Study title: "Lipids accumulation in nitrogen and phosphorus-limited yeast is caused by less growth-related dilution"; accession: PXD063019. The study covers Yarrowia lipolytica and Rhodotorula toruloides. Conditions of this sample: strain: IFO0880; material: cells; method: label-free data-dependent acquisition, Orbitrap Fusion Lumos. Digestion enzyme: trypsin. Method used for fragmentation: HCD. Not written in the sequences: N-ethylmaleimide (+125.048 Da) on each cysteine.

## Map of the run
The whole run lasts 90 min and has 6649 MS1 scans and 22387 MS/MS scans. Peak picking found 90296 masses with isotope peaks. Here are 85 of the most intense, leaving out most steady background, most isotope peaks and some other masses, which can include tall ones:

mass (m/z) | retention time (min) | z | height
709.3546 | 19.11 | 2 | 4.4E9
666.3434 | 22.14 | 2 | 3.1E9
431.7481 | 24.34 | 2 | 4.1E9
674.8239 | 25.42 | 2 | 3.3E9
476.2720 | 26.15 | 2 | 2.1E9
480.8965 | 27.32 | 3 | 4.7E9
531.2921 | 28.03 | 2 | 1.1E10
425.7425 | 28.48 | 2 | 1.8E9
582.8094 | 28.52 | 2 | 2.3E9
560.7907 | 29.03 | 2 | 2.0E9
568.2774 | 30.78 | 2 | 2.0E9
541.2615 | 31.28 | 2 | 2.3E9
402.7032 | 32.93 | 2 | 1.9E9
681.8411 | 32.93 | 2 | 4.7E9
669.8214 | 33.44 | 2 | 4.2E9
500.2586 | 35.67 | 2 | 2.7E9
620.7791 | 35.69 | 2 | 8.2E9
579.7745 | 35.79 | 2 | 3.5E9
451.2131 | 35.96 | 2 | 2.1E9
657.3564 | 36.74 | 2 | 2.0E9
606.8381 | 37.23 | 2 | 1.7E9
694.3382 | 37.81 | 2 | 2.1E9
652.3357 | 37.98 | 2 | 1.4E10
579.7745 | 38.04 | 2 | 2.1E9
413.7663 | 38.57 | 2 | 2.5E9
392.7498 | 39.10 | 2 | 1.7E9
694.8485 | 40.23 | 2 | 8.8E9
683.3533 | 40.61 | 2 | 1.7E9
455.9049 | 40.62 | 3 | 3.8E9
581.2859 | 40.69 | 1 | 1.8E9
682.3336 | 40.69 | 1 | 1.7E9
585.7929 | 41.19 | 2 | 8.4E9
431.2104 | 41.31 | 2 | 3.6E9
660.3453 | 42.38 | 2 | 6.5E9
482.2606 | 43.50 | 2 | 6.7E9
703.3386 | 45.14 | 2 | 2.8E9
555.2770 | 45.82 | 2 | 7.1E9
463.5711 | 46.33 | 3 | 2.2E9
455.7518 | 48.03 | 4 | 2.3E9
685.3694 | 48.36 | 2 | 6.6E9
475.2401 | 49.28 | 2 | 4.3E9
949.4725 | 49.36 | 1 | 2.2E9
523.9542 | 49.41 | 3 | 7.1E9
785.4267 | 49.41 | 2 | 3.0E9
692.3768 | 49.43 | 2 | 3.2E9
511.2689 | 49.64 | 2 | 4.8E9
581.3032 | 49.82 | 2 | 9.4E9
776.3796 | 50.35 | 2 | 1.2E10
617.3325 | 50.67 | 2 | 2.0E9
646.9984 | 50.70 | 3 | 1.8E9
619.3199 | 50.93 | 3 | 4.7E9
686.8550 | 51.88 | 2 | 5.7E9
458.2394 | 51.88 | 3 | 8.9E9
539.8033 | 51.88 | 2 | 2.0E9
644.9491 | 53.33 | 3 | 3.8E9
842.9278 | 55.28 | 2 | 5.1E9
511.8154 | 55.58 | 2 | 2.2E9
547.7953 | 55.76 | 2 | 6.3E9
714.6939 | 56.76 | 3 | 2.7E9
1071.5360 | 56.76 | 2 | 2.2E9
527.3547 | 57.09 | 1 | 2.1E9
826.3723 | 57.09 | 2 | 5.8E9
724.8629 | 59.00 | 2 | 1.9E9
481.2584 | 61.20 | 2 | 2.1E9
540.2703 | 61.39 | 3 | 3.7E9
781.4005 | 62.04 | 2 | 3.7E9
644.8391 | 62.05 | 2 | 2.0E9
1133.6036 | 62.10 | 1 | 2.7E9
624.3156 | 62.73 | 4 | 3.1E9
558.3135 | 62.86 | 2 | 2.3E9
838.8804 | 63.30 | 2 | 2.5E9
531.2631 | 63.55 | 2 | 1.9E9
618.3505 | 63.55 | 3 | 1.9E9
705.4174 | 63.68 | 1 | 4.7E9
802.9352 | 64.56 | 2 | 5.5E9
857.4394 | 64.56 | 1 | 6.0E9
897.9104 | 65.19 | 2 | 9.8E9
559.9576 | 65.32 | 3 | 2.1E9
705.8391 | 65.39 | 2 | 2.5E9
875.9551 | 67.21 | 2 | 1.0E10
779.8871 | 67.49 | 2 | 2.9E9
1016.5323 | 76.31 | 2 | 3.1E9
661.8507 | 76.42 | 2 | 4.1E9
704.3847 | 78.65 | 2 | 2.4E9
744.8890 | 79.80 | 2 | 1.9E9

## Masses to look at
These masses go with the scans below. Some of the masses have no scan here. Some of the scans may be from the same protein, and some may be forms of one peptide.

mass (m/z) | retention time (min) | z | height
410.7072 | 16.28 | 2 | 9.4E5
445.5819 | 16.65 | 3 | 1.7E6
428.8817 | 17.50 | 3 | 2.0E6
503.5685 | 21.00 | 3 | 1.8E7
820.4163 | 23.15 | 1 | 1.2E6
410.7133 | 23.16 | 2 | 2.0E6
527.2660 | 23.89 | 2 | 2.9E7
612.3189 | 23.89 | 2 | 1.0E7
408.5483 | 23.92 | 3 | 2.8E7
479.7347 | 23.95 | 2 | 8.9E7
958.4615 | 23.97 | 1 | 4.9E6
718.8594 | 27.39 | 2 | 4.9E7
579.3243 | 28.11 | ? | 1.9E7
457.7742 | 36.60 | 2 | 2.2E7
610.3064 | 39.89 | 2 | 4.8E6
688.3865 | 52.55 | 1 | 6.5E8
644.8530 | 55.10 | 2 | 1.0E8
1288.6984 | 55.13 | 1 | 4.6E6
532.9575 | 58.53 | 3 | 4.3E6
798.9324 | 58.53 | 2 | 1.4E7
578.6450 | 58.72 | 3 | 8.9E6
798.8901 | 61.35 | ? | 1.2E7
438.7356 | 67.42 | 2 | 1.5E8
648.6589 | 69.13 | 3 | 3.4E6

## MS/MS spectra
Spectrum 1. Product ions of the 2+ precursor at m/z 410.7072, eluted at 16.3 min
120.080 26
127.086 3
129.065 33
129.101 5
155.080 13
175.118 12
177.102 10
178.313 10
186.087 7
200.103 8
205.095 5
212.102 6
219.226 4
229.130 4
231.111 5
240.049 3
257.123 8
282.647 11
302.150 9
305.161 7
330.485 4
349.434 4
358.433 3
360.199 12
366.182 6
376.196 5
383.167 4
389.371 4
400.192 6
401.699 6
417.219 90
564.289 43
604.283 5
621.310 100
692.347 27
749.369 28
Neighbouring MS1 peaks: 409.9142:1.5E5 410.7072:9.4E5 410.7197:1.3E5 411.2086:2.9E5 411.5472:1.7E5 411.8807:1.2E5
Match: AGAGFGGQR 0.99
Source protein: Serine/threonine-protein phosphatase 2A 56 kDa regulatory subunit (FGENESH: predicted gene_7.32, A0A0K3CKS0)
Assigned peaks:
120.080: imm(F)
129.065: b2
175.118: y1
177.102: GF-CO internal
186.087: GQ internal
200.103: b3
205.095: GF internal
229.130: a4
257.123: b4
282.647: y5 2+
360.199: y3
400.192: y4-NH3
401.699: precursor-H2O 2+
417.219: y4
564.289: y5
604.283: y6-NH3
621.310: y6
692.347: y7
749.369: y8

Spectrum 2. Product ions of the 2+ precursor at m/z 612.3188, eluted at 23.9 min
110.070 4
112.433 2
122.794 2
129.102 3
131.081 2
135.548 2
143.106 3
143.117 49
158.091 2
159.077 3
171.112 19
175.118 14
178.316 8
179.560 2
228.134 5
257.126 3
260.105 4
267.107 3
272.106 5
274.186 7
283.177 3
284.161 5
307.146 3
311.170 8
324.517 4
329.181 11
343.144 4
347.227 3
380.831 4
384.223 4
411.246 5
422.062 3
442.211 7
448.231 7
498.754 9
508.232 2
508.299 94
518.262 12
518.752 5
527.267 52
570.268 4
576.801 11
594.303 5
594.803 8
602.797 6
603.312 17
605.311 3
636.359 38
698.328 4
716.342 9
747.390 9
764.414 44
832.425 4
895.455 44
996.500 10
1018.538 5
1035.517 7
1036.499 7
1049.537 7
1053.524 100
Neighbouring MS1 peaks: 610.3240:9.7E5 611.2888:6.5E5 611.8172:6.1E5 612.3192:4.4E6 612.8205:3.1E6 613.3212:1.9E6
Match: AVGTMQQPHVR 0.99
Source protein: Serine/threonine-protein phosphatase 2A 56 kDa regulatory subunit (FGENESH: predicted gene_7.32, A0A0K3CKS0)
Assigned peaks:
110.070: imm(H)
131.081: GT-CO internal
143.117: a2
158.091: y1-NH3
159.077: GT internal
171.112: b2
175.118: y1
228.134: b3
257.126: QQ internal
260.105: MQ internal
274.186: y2
311.170: b4-H2O
329.181: b4
411.246: y3
442.211: b5-H2O
448.231: y7 2+
498.754: y8 2+
508.299: y4
518.262: y9-H2O 2+
518.752: y9-NH3 2+
527.267: y9 2+
570.268: b6-H2O
576.801: y10 2+
603.312: precursor-H2O 2+
636.359: y5
698.328: b7-H2O
716.342: b7
747.390: y6-NH3
764.414: y6
895.455: y7
996.500: y8
1035.517: y9-H2O
1036.499: y9-NH3
1053.524: y9

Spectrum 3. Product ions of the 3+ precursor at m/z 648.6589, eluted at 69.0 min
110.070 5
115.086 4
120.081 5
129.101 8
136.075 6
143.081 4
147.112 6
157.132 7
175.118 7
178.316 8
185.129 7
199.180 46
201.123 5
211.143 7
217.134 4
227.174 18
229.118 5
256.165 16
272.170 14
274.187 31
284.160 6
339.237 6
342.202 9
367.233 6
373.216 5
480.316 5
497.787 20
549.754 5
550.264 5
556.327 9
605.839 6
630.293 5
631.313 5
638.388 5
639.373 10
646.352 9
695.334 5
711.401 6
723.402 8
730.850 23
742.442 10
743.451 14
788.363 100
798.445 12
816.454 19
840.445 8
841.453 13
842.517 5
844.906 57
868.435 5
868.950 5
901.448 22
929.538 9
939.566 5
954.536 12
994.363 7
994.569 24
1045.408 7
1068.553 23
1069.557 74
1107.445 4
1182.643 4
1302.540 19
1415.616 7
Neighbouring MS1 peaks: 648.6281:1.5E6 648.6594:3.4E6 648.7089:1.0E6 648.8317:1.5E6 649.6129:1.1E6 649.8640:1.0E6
Match: AALIDACYNLRPEDVR 0.90
Source protein: Thiamine biosynthetic bifunctional enzyme Thi4 (AAT19DRAFT_16213, A0A2T0A648)
Assigned peaks:
115.086: a2
136.075: imm(Y)
143.081: b2
175.118: y1
256.165: b3
274.187: y2
342.202: LID internal
695.334: y10 2+
730.850: y11 2+
788.363: y12 2+
844.906: y13 2+
901.448: y14 2+

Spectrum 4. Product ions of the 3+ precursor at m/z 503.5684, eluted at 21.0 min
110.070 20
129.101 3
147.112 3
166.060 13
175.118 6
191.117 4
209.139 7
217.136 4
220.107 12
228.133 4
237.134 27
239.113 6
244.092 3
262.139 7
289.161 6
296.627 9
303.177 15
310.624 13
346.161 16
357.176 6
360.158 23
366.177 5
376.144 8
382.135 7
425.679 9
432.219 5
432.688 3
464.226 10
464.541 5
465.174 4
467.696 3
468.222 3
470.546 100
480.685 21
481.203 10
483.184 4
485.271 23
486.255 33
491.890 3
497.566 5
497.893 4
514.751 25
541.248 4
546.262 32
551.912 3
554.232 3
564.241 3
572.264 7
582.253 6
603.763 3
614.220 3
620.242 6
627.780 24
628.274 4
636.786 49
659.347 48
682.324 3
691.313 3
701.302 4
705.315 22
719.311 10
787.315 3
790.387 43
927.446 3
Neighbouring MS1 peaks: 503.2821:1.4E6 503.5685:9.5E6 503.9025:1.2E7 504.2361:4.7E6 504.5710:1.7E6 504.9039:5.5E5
Match: VHEDTHMLNEQR 0.99
Source protein: Putative microtubule-associated protein (FGENESH: predicted gene_14.155, A0A0K3CM56)
Assigned peaks:
110.070: imm(H)
175.118: y1
209.139: a2
228.133: LN internal
237.134: b2
239.113: TH internal
244.092: NE internal
303.177: y2
357.176: LNE internal
360.158: b6 2+
366.177: b3
382.135: HED internal
425.679: b7 2+
432.219: y3
464.226: y7 2+
470.546: y11 3+
481.203: b4
483.184: HEDT internal
497.566: precursor-H2O 3+
497.893: precursor-NH3 3+
514.751: y8 2+
546.262: y4
564.241: b5-H2O
572.264: y9 2+
582.253: b5
603.763: b10 2+
627.780: y10-H2O 2+
628.274: y10-NH3 2+
636.786: y10 2+
659.347: y5
691.313: a6
701.302: b6-H2O
705.315: y11 2+
719.311: b6
790.387: y6
927.446: y7

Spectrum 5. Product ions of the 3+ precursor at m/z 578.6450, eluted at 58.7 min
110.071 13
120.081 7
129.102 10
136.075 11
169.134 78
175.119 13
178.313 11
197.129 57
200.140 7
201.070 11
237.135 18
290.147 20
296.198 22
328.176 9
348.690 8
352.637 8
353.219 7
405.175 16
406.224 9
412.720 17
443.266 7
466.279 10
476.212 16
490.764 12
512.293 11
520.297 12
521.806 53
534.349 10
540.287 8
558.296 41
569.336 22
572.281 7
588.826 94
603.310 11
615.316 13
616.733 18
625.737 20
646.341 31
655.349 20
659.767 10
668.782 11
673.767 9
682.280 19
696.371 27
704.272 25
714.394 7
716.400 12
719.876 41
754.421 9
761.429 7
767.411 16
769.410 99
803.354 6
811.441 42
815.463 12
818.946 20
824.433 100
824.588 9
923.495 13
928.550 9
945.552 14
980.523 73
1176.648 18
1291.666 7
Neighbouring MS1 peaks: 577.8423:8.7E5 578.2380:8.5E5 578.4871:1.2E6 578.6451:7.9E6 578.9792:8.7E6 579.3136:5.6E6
Match: PVVFDPVGVGATEYRK 0.99
Source protein: Thiamine biosynthetic bifunctional enzyme Thi4 (AAT19DRAFT_16213, A0A2T0A648)
Assigned peaks:
120.081: imm(F)
129.102: y1-H2O
136.075: imm(Y)
169.134: a2
197.129: b2
296.198: b3
348.690: y5 2+
353.219: PVGV internal
412.720: y7 2+
443.266: b4
466.279: y3
490.764: y9 2+
540.287: b5-H2O
558.296: b5
588.826: y11 2+
646.341: y12 2+
655.349: b6
696.371: y5
719.876: y13 2+
754.421: b7
767.411: y6
769.410: y14 2+
811.441: b8
818.946: y15 2+
824.433: y7
923.495: y8
980.523: y9
1176.648: y11
1291.666: y12

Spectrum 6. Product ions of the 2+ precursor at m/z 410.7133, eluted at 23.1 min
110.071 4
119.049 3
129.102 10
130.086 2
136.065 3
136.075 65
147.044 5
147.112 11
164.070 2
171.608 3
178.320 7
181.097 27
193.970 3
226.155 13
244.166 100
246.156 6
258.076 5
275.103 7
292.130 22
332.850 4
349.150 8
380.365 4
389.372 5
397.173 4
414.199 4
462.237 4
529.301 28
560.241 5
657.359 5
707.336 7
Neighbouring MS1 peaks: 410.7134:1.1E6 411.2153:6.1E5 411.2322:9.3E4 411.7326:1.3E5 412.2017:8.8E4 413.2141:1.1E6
Match: YQGIDPK 0.99
Source protein: Putative microtubule-associated protein (FGENESH: predicted gene_14.155, A0A0K3CM56)
Assigned peaks:
129.102: y1-H2O
130.086: y1-NH3
136.075: imm(Y)
147.112: y1
226.155: y2-H2O
244.166: y2
275.103: b2-NH3
292.130: b2
349.150: b3
414.199: QGID internal
462.237: b4
529.301: y5
560.241: b5-NH3
657.359: y6

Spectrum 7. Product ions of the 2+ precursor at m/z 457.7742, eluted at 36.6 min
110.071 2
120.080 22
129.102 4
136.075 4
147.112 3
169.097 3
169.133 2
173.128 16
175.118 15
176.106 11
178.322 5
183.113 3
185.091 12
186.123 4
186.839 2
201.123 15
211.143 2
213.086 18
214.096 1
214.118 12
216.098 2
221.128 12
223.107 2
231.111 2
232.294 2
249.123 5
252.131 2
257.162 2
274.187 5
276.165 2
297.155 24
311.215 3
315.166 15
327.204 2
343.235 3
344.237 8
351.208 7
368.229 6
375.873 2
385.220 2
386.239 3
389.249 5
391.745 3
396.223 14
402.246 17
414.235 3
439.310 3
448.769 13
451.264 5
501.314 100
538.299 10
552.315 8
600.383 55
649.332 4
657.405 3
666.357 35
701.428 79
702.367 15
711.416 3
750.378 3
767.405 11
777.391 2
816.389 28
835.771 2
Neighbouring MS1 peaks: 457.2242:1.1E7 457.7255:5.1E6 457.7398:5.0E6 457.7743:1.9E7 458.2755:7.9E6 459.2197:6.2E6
Match: GGVTVVQVR 0.95
Source protein: Thiamine biosynthetic bifunctional enzyme Thi4 (AAT19DRAFT_16213, A0A2T0A648)
Assigned peaks:
173.128: VT-CO internal
175.118: y1
183.113: VT-H2O internal
186.123: a3
201.123: VT internal
214.118: b3
257.162: y2-NH3
274.187: y2
297.155: b4-H2O
315.166: b4
327.204: VVQ internal
385.220: y3-NH3
386.239: a5
391.745: y7-H2O 2+
396.223: b5-H2O
402.246: y3
414.235: b5
448.769: precursor-H2O 2+
501.314: y4
600.383: y5
701.428: y6

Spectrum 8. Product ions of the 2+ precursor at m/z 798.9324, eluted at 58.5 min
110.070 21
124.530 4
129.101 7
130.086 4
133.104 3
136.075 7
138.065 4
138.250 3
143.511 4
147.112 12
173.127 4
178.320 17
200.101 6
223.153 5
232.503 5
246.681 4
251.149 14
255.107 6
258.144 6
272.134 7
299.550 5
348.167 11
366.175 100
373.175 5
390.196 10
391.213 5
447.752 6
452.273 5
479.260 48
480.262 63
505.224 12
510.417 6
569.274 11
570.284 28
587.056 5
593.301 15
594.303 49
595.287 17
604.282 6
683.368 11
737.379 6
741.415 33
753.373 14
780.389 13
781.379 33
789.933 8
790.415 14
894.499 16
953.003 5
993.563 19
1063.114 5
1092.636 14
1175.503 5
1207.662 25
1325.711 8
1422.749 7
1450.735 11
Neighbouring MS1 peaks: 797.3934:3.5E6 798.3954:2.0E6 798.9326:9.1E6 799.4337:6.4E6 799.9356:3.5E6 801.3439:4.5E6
Match: DRPEAIVLVVDNEK 0.99
Source protein: FGENESH: predicted gene_9.268 protein (FGENESH: predicted gene_9.268, A0A0K3CPE4)
Assigned peaks:
129.101: y1-H2O
130.086: y1-NH3
147.112: y1
255.107: b2-NH3
258.144: y2-H2O
272.134: b2
373.175: y3-NH3
390.196: y3
391.213: b7 2+
447.752: b8 2+
505.224: y4
569.274: b5
604.282: y5
741.415: y13 2+
789.933: precursor-H2O 2+
790.415: precursor-NH3 2+
894.499: b8
993.563: b9
1092.636: b10
1207.662: b11
1325.711: y12
1422.749: a13
1450.735: b13

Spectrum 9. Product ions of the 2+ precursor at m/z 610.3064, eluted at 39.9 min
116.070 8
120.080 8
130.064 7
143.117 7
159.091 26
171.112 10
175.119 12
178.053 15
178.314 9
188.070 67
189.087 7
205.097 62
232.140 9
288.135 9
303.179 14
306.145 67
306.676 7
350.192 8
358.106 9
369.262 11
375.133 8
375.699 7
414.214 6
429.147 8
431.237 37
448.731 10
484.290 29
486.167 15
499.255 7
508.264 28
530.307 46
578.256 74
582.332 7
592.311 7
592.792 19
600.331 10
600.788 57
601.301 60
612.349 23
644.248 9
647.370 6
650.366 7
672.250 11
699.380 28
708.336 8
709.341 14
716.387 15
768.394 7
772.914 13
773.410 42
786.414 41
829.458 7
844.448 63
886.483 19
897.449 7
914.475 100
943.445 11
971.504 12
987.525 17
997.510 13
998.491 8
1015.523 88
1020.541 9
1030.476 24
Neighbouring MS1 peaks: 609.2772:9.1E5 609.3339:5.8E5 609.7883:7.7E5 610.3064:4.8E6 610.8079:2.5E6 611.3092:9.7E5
Match: RVLDQSSQTW 0.99
Source protein: Endochitinase (FGENESH: predicted gene_2.566, A0A0K3CEB4)
Assigned peaks:
159.091: imm(W)
205.097: y1
288.135: y2-H2O
306.145: y2
306.676: b5 2+
350.192: b6 2+
369.262: b3
448.731: b8-H2O 2+
484.290: b4
499.255: b9-H2O 2+
508.264: b9 2+
601.301: precursor-H2O 2+
612.349: b5
699.380: b6
768.394: b7-H2O
786.414: b7
886.483: a8
897.449: b8-NH3
914.475: b8
987.525: a9
997.510: b9-H2O
998.491: b9-NH3
1015.523: b9

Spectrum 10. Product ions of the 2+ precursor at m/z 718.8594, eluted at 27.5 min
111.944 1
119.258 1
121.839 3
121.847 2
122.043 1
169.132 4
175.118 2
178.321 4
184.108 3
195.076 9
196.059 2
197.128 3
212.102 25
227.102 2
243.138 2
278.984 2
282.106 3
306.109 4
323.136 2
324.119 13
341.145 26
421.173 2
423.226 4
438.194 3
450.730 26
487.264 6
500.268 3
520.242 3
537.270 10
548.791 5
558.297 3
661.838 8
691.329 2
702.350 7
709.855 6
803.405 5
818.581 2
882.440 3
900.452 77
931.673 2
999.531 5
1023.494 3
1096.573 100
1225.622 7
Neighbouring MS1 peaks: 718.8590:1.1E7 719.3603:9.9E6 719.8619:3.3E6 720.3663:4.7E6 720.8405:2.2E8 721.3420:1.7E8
Match: NPEPVPTGSAPQSR 0.99
Source protein: Lysophospholipase (FGENESH: predicted gene_3.67, A0A0K3CB40)
Assigned peaks:
169.132: PV-CO internal
175.118: y1
184.108: a2
195.076: b2-NH3
197.128: PV internal
212.102: b2
227.102: PE internal
323.136: b3-H2O
324.119: b3-NH3
341.145: b3
421.173: b4-NH3
423.226: PEPV internal
438.194: b4
450.730: y9 2+
487.264: y4
500.268: y10 2+
520.242: b5-NH3
537.270: b5
548.791: y11 2+
558.297: y5
661.838: y13 2+
702.350: y7
709.855: precursor-H2O 2+
803.405: y8
882.440: y9-H2O
900.452: y9
999.531: y10
1096.573: y11
1225.622: y12

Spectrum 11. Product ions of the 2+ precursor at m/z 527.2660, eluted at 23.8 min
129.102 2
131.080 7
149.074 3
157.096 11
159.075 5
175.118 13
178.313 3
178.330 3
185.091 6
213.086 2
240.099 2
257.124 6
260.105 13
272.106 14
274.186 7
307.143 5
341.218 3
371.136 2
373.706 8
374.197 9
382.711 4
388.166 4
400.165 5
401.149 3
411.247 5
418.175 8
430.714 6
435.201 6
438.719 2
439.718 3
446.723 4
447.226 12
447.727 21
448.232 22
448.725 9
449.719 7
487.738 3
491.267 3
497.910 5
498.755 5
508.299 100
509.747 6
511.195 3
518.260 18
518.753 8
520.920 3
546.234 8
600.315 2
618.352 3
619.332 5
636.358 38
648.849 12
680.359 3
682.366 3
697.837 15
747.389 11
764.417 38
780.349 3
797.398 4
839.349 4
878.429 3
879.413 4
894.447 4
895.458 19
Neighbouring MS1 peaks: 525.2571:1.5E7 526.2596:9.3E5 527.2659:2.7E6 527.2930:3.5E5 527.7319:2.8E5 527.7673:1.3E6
Relative to scan 2, the neutral mass is about 170.11 Da lighter. The two peak together, so the shorter may have broken off the longer in the ion source. The peaks in common include scan 2's y2, y3, y4, y5, y6, y7, y7 2+ and y8 2+. Moved by the same mass: that scan's b4 to 159.075 (b2 here), b7 to 546.234 (b5 here).
Match: GTMQQPHVR 0.99
Source protein: Serine/threonine-protein phosphatase 2A 56 kDa regulatory subunit (FGENESH: predicted gene_7.32, A0A0K3CKS0)
Assigned peaks:
131.080: a2
159.075: b2
175.118: y1
257.124: QQ internal
260.105: MQ internal
272.106: b3-H2O
274.186: y2
374.197: y6-NH3 2+
382.711: y6 2+
388.166: MQQ internal
400.165: b4-H2O
401.149: b4-NH3
411.247: y3
418.175: b4
439.718: y7-NH3 2+
448.232: y7 2+
491.267: y4-NH3
498.755: y8 2+
508.299: y4
518.260: precursor-H2O 2+
518.753: precursor-NH3 2+
546.234: b5
619.332: y5-NH3
636.358: y5
747.389: y6-NH3
764.417: y6
780.349: b7
878.429: y7-NH3
879.413: b8
895.458: y7

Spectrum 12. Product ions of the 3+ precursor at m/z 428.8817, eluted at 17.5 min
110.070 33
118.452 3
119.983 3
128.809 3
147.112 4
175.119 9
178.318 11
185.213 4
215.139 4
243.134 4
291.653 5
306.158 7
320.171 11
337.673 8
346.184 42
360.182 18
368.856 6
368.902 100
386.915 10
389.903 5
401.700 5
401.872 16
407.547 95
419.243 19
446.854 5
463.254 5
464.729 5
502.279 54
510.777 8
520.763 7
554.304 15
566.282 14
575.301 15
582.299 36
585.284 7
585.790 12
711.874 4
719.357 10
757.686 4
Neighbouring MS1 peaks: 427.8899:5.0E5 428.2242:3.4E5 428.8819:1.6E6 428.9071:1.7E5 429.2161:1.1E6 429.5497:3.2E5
Match: not identified

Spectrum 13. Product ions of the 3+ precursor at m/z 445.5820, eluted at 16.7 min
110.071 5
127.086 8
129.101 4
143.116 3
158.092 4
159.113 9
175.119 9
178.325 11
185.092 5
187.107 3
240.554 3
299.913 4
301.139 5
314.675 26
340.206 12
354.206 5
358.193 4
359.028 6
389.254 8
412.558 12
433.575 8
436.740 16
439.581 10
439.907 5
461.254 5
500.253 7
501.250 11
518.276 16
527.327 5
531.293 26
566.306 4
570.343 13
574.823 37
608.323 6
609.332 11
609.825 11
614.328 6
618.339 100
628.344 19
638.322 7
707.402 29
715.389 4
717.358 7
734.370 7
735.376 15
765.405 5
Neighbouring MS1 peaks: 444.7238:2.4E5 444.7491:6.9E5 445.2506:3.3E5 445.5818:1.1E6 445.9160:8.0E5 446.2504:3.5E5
Match: VSLNRHPSTAPR 0.99
Source protein: Potassium transport protein (Rt10032_c01g0146, A0A511K711)
Assigned peaks:
110.071: imm(H)
158.092: y1-NH3
159.113: a2
175.119: y1
185.092: PS internal
187.107: b2
314.675: y6 2+
354.206: b6 2+
412.558: y11 3+
439.581: precursor-H2O 3+
439.907: precursor-NH3 3+
461.254: y8 2+
518.276: y9 2+
531.293: y5
566.306: y10-NH3 2+
570.343: b5
574.823: y10 2+
609.332: y11-H2O 2+
609.825: y11-NH3 2+
618.339: y11 2+
628.344: y6
707.402: b6
765.405: y7

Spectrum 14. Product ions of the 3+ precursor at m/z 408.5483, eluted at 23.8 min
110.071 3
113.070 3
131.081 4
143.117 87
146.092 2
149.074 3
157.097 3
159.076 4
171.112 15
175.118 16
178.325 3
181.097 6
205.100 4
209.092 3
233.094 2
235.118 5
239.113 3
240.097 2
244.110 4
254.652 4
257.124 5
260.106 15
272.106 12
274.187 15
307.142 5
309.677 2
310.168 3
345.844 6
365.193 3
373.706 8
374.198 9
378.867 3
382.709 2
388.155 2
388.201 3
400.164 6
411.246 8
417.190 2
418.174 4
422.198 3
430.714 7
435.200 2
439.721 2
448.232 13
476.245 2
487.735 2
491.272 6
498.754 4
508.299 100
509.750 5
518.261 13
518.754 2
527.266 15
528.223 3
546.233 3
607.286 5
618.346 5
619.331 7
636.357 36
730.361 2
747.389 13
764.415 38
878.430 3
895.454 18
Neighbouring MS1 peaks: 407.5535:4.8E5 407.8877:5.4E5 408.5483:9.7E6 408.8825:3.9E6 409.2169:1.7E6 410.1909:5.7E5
The same neutral mass as scan 2, at another charge and at about the same time. Shared peaks include scan 2's y3, y4, y5, y6, y7, y7 2+, y8 2+ and y9 2+.
Match: AVGTMQQPHVR 0.99
Source protein: Serine/threonine-protein phosphatase 2A 56 kDa regulatory subunit (FGENESH: predicted gene_7.32, A0A0K3CKS0)
Assigned peaks:
110.071: imm(H)
131.081: GT-CO internal
143.117: a2
157.097: VG internal
159.076: GT internal
171.112: b2
175.118: y1
205.100: TM-CO internal
233.094: TM internal
235.118: PH internal
254.652: y4 2+
257.124: QQ internal
260.106: MQ internal
274.187: y2
310.168: y5-NH3 2+
374.198: y6-NH3 2+
382.709: y6 2+
411.246: y3
418.174: GTMQ internal
439.721: y7-NH3 2+
448.232: y7 2+
491.272: y4-NH3
498.754: y8 2+
508.299: y4
518.261: y9-H2O 2+
518.754: y9-NH3 2+
527.266: y9 2+
619.331: y5-NH3
636.357: y5
747.389: y6-NH3
764.415: y6
878.430: y7-NH3
895.454: y7

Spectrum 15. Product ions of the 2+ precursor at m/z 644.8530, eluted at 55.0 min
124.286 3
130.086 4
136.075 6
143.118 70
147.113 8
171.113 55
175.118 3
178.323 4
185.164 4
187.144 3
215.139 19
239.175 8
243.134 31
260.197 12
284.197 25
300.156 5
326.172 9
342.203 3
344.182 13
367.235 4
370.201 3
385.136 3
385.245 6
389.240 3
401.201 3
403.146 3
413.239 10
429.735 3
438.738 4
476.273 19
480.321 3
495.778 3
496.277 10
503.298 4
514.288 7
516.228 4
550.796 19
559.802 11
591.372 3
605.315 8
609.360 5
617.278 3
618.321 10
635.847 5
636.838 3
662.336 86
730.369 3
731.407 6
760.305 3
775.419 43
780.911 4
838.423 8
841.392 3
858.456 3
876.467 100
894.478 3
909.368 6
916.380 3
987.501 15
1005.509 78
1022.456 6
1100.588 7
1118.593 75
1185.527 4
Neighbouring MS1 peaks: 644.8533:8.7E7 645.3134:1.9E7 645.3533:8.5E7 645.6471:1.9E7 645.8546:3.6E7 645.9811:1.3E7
Match: AVLETLGESEIK 0.99
Source protein: Thiamine biosynthetic bifunctional enzyme Thi4 (AAT19DRAFT_16213, A0A2T0A648)
Assigned peaks:
130.086: y1-NH3
143.118: a2
147.113: y1
171.113: b2
187.144: TL-CO internal
215.139: TL internal
243.134: LE internal
260.197: y2
284.197: b3
300.156: LGE internal
326.172: LET-H2O internal
342.203: VLE internal
344.182: LET internal
385.245: a4
389.240: y3
401.201: ETLG internal
403.146: GESE internal
413.239: b4
429.735: y8-H2O 2+
438.738: y8 2+
476.273: y4
496.277: b5-H2O
514.288: b5
550.796: y10-H2O 2+
559.802: y10 2+
605.315: y5
609.360: b6-H2O
635.847: precursor-H2O 2+
662.336: y6
775.419: y7
858.456: y8-H2O
876.467: y8
987.501: y9-H2O
1005.509: y9
1100.588: y10-H2O
1118.593: y10

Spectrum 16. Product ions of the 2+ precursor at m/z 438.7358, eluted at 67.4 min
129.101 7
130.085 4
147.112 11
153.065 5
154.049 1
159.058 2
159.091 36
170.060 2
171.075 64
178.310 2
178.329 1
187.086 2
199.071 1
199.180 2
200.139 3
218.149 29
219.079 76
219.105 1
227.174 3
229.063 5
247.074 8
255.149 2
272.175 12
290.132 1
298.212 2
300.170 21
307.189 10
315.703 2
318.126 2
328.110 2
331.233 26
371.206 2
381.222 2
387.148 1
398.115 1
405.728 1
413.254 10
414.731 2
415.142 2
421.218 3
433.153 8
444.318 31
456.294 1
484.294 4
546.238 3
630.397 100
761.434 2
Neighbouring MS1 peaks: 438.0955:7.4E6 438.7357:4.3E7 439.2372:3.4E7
Match: DMWLIAK 0.99
Source protein: RHTO0S04e00188g1_1 (RHTO0S_04e00188g, A0A061AN85)
Assigned peaks:
129.101: y1-H2O
130.085: y1-NH3
147.112: y1
159.091: imm(W)
199.180: LI-CO internal
200.139: y2-H2O
218.149: y2
219.079: a2
227.174: LI internal
229.063: b2-H2O
247.074: b2
272.175: WL-CO internal
290.132: MW-CO internal
298.212: LIA internal
300.170: WL internal
307.189: y5-NH3 2+
315.703: y5 2+
318.126: MW internal
331.233: y3
381.222: y6 2+
413.254: WLI internal
415.142: b3-H2O
433.153: b3
444.318: y4
484.294: WLIA internal
546.238: b4
630.397: y5
761.434: y6

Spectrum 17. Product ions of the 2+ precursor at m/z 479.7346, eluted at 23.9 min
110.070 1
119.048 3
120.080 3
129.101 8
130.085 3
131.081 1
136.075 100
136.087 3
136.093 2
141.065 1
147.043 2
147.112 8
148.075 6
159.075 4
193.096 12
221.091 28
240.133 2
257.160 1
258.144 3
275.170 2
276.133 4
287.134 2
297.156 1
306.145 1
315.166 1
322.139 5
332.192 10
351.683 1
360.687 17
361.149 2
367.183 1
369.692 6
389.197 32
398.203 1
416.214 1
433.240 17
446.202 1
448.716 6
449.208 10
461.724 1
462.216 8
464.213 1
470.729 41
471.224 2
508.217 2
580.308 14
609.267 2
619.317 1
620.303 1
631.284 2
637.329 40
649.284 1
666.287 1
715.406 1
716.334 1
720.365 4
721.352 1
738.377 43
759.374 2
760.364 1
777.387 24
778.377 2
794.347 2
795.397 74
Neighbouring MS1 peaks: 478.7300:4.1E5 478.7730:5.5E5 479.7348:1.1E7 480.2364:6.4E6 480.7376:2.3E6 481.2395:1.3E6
Match: YGTGFTGQK 0.99
Source protein: Endochitinase (FGENESH: predicted gene_2.566, A0A0K3CEB4)
Assigned peaks:
120.080: imm(F)
129.101: y1-H2O
130.085: y1-NH3
131.081: GT-CO internal
136.075: imm(Y)
141.065: GT-H2O internal
147.112: y1
159.075: GT internal
193.096: a2
221.091: b2
257.160: y2-H2O
258.144: y2-NH3
275.170: y2
287.134: TGQ internal
306.145: TGF internal
315.166: y3-NH3
322.139: b3
332.192: y3
360.687: y7-H2O 2+
361.149: b4-H2O
369.692: y7 2+
389.197: y8-H2O 2+
398.203: y8 2+
416.214: y4-NH3
433.240: y4
470.729: precursor-H2O 2+
471.224: precursor-NH3 2+
508.217: b5-H2O
580.308: y5
609.267: b6-H2O
619.317: y6-H2O
620.303: y6-NH3
637.329: y6
666.287: b7-H2O
720.365: y7-H2O
721.352: y7-NH3
738.377: y7
777.387: y8-H2O
778.377: y8-NH3
794.347: b8-H2O
795.397: y8

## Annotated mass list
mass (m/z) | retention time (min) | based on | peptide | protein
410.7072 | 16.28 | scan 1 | AGAGFGGQR | Serine/threonine-protein phosphatase 2A 56 kDa regulatory subunit (A0A0K3CKS0)
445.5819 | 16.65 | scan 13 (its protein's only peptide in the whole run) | VSLNRHPSTAPR | Potassium transport protein (A0A511K711) (rests on one peptide)
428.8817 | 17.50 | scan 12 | unassigned | -
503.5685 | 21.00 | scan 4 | VHEDTHMLNEQR | Putative microtubule-associated protein (A0A0K3CM56)
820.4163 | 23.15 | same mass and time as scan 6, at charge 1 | YQGIDPK | Putative microtubule-associated protein (A0A0K3CM56)
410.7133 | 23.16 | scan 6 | YQGIDPK | Putative microtubule-associated protein (A0A0K3CM56)
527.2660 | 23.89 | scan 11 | GTMQQPHVR | Serine/threonine-protein phosphatase 2A 56 kDa regulatory subunit (A0A0K3CKS0)
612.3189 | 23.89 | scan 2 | AVGTMQQPHVR | Serine/threonine-protein phosphatase 2A 56 kDa regulatory subunit (A0A0K3CKS0)
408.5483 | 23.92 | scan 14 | AVGTMQQPHVR | Serine/threonine-protein phosphatase 2A 56 kDa regulatory subunit (A0A0K3CKS0)
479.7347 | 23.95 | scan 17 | YGTGFTGQK | Endochitinase (A0A0K3CEB4)
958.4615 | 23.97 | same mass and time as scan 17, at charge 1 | YGTGFTGQK | Endochitinase (A0A0K3CEB4)
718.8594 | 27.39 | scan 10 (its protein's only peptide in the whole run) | NPEPVPTGSAPQSR | Lysophospholipase (A0A0K3CB40) (rests on one peptide)
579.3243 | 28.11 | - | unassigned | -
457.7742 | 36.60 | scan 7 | GGVTVVQVR | Thiamine biosynthetic bifunctional enzyme Thi4 (A0A2T0A648)
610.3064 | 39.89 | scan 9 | RVLDQSSQTW | Endochitinase (A0A0K3CEB4)
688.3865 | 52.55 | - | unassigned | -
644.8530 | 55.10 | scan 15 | AVLETLGESEIK | Thiamine biosynthetic bifunctional enzyme Thi4 (A0A2T0A648)
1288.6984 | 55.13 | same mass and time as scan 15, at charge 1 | AVLETLGESEIK | Thiamine biosynthetic bifunctional enzyme Thi4 (A0A2T0A648)
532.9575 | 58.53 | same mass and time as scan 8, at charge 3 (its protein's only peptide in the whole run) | DRPEAIVLVVDNEK | FGENESH: predicted gene_9.268 protein (A0A0K3CPE4) (rests on one peptide)
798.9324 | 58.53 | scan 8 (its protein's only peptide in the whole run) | DRPEAIVLVVDNEK | FGENESH: predicted gene_9.268 protein (A0A0K3CPE4) (rests on one peptide)
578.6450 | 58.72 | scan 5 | PVVFDPVGVGATEYRK | Thiamine biosynthetic bifunctional enzyme Thi4 (A0A2T0A648)
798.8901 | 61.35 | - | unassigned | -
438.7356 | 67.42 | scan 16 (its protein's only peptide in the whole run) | DMWLIAK | RHTO0S04e00188g1_1 (A0A061AN85) (rests on one peptide)
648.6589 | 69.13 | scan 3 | AALIDACYNLRPEDVR | Thiamine biosynthetic bifunctional enzyme Thi4 (A0A2T0A648)

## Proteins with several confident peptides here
- Scans 1, 2, 11 and 14: 3 peptides of Serine/threonine-protein phosphatase 2A 56 kDa regulatory subunit (FGENESH: predicted gene_7.32, A0A0K3CKS0). These scans cover residues 118-126 and 804-814 of its 859 residues.
- Scans 3, 5, 7 and 15: 4 peptides of Thiamine biosynthetic bifunctional enzyme Thi4 (AAT19DRAFT_16213, A0A2T0A648). These scans cover residues 40-48, 160-171, 368-383 and 527-542 of its 550 residues.
- Scans 4 and 6: 2 peptides of Putative microtubule-associated protein (FGENESH: predicted gene_14.155, A0A0K3CM56). These scans cover residues 382-388 and 669-680 of its 1278 residues.
- Scans 9 and 17: 2 peptides of Endochitinase (FGENESH: predicted gene_2.566, A0A0K3CEB4). These scans cover residues 21-29 and 325-334 of its 422 residues.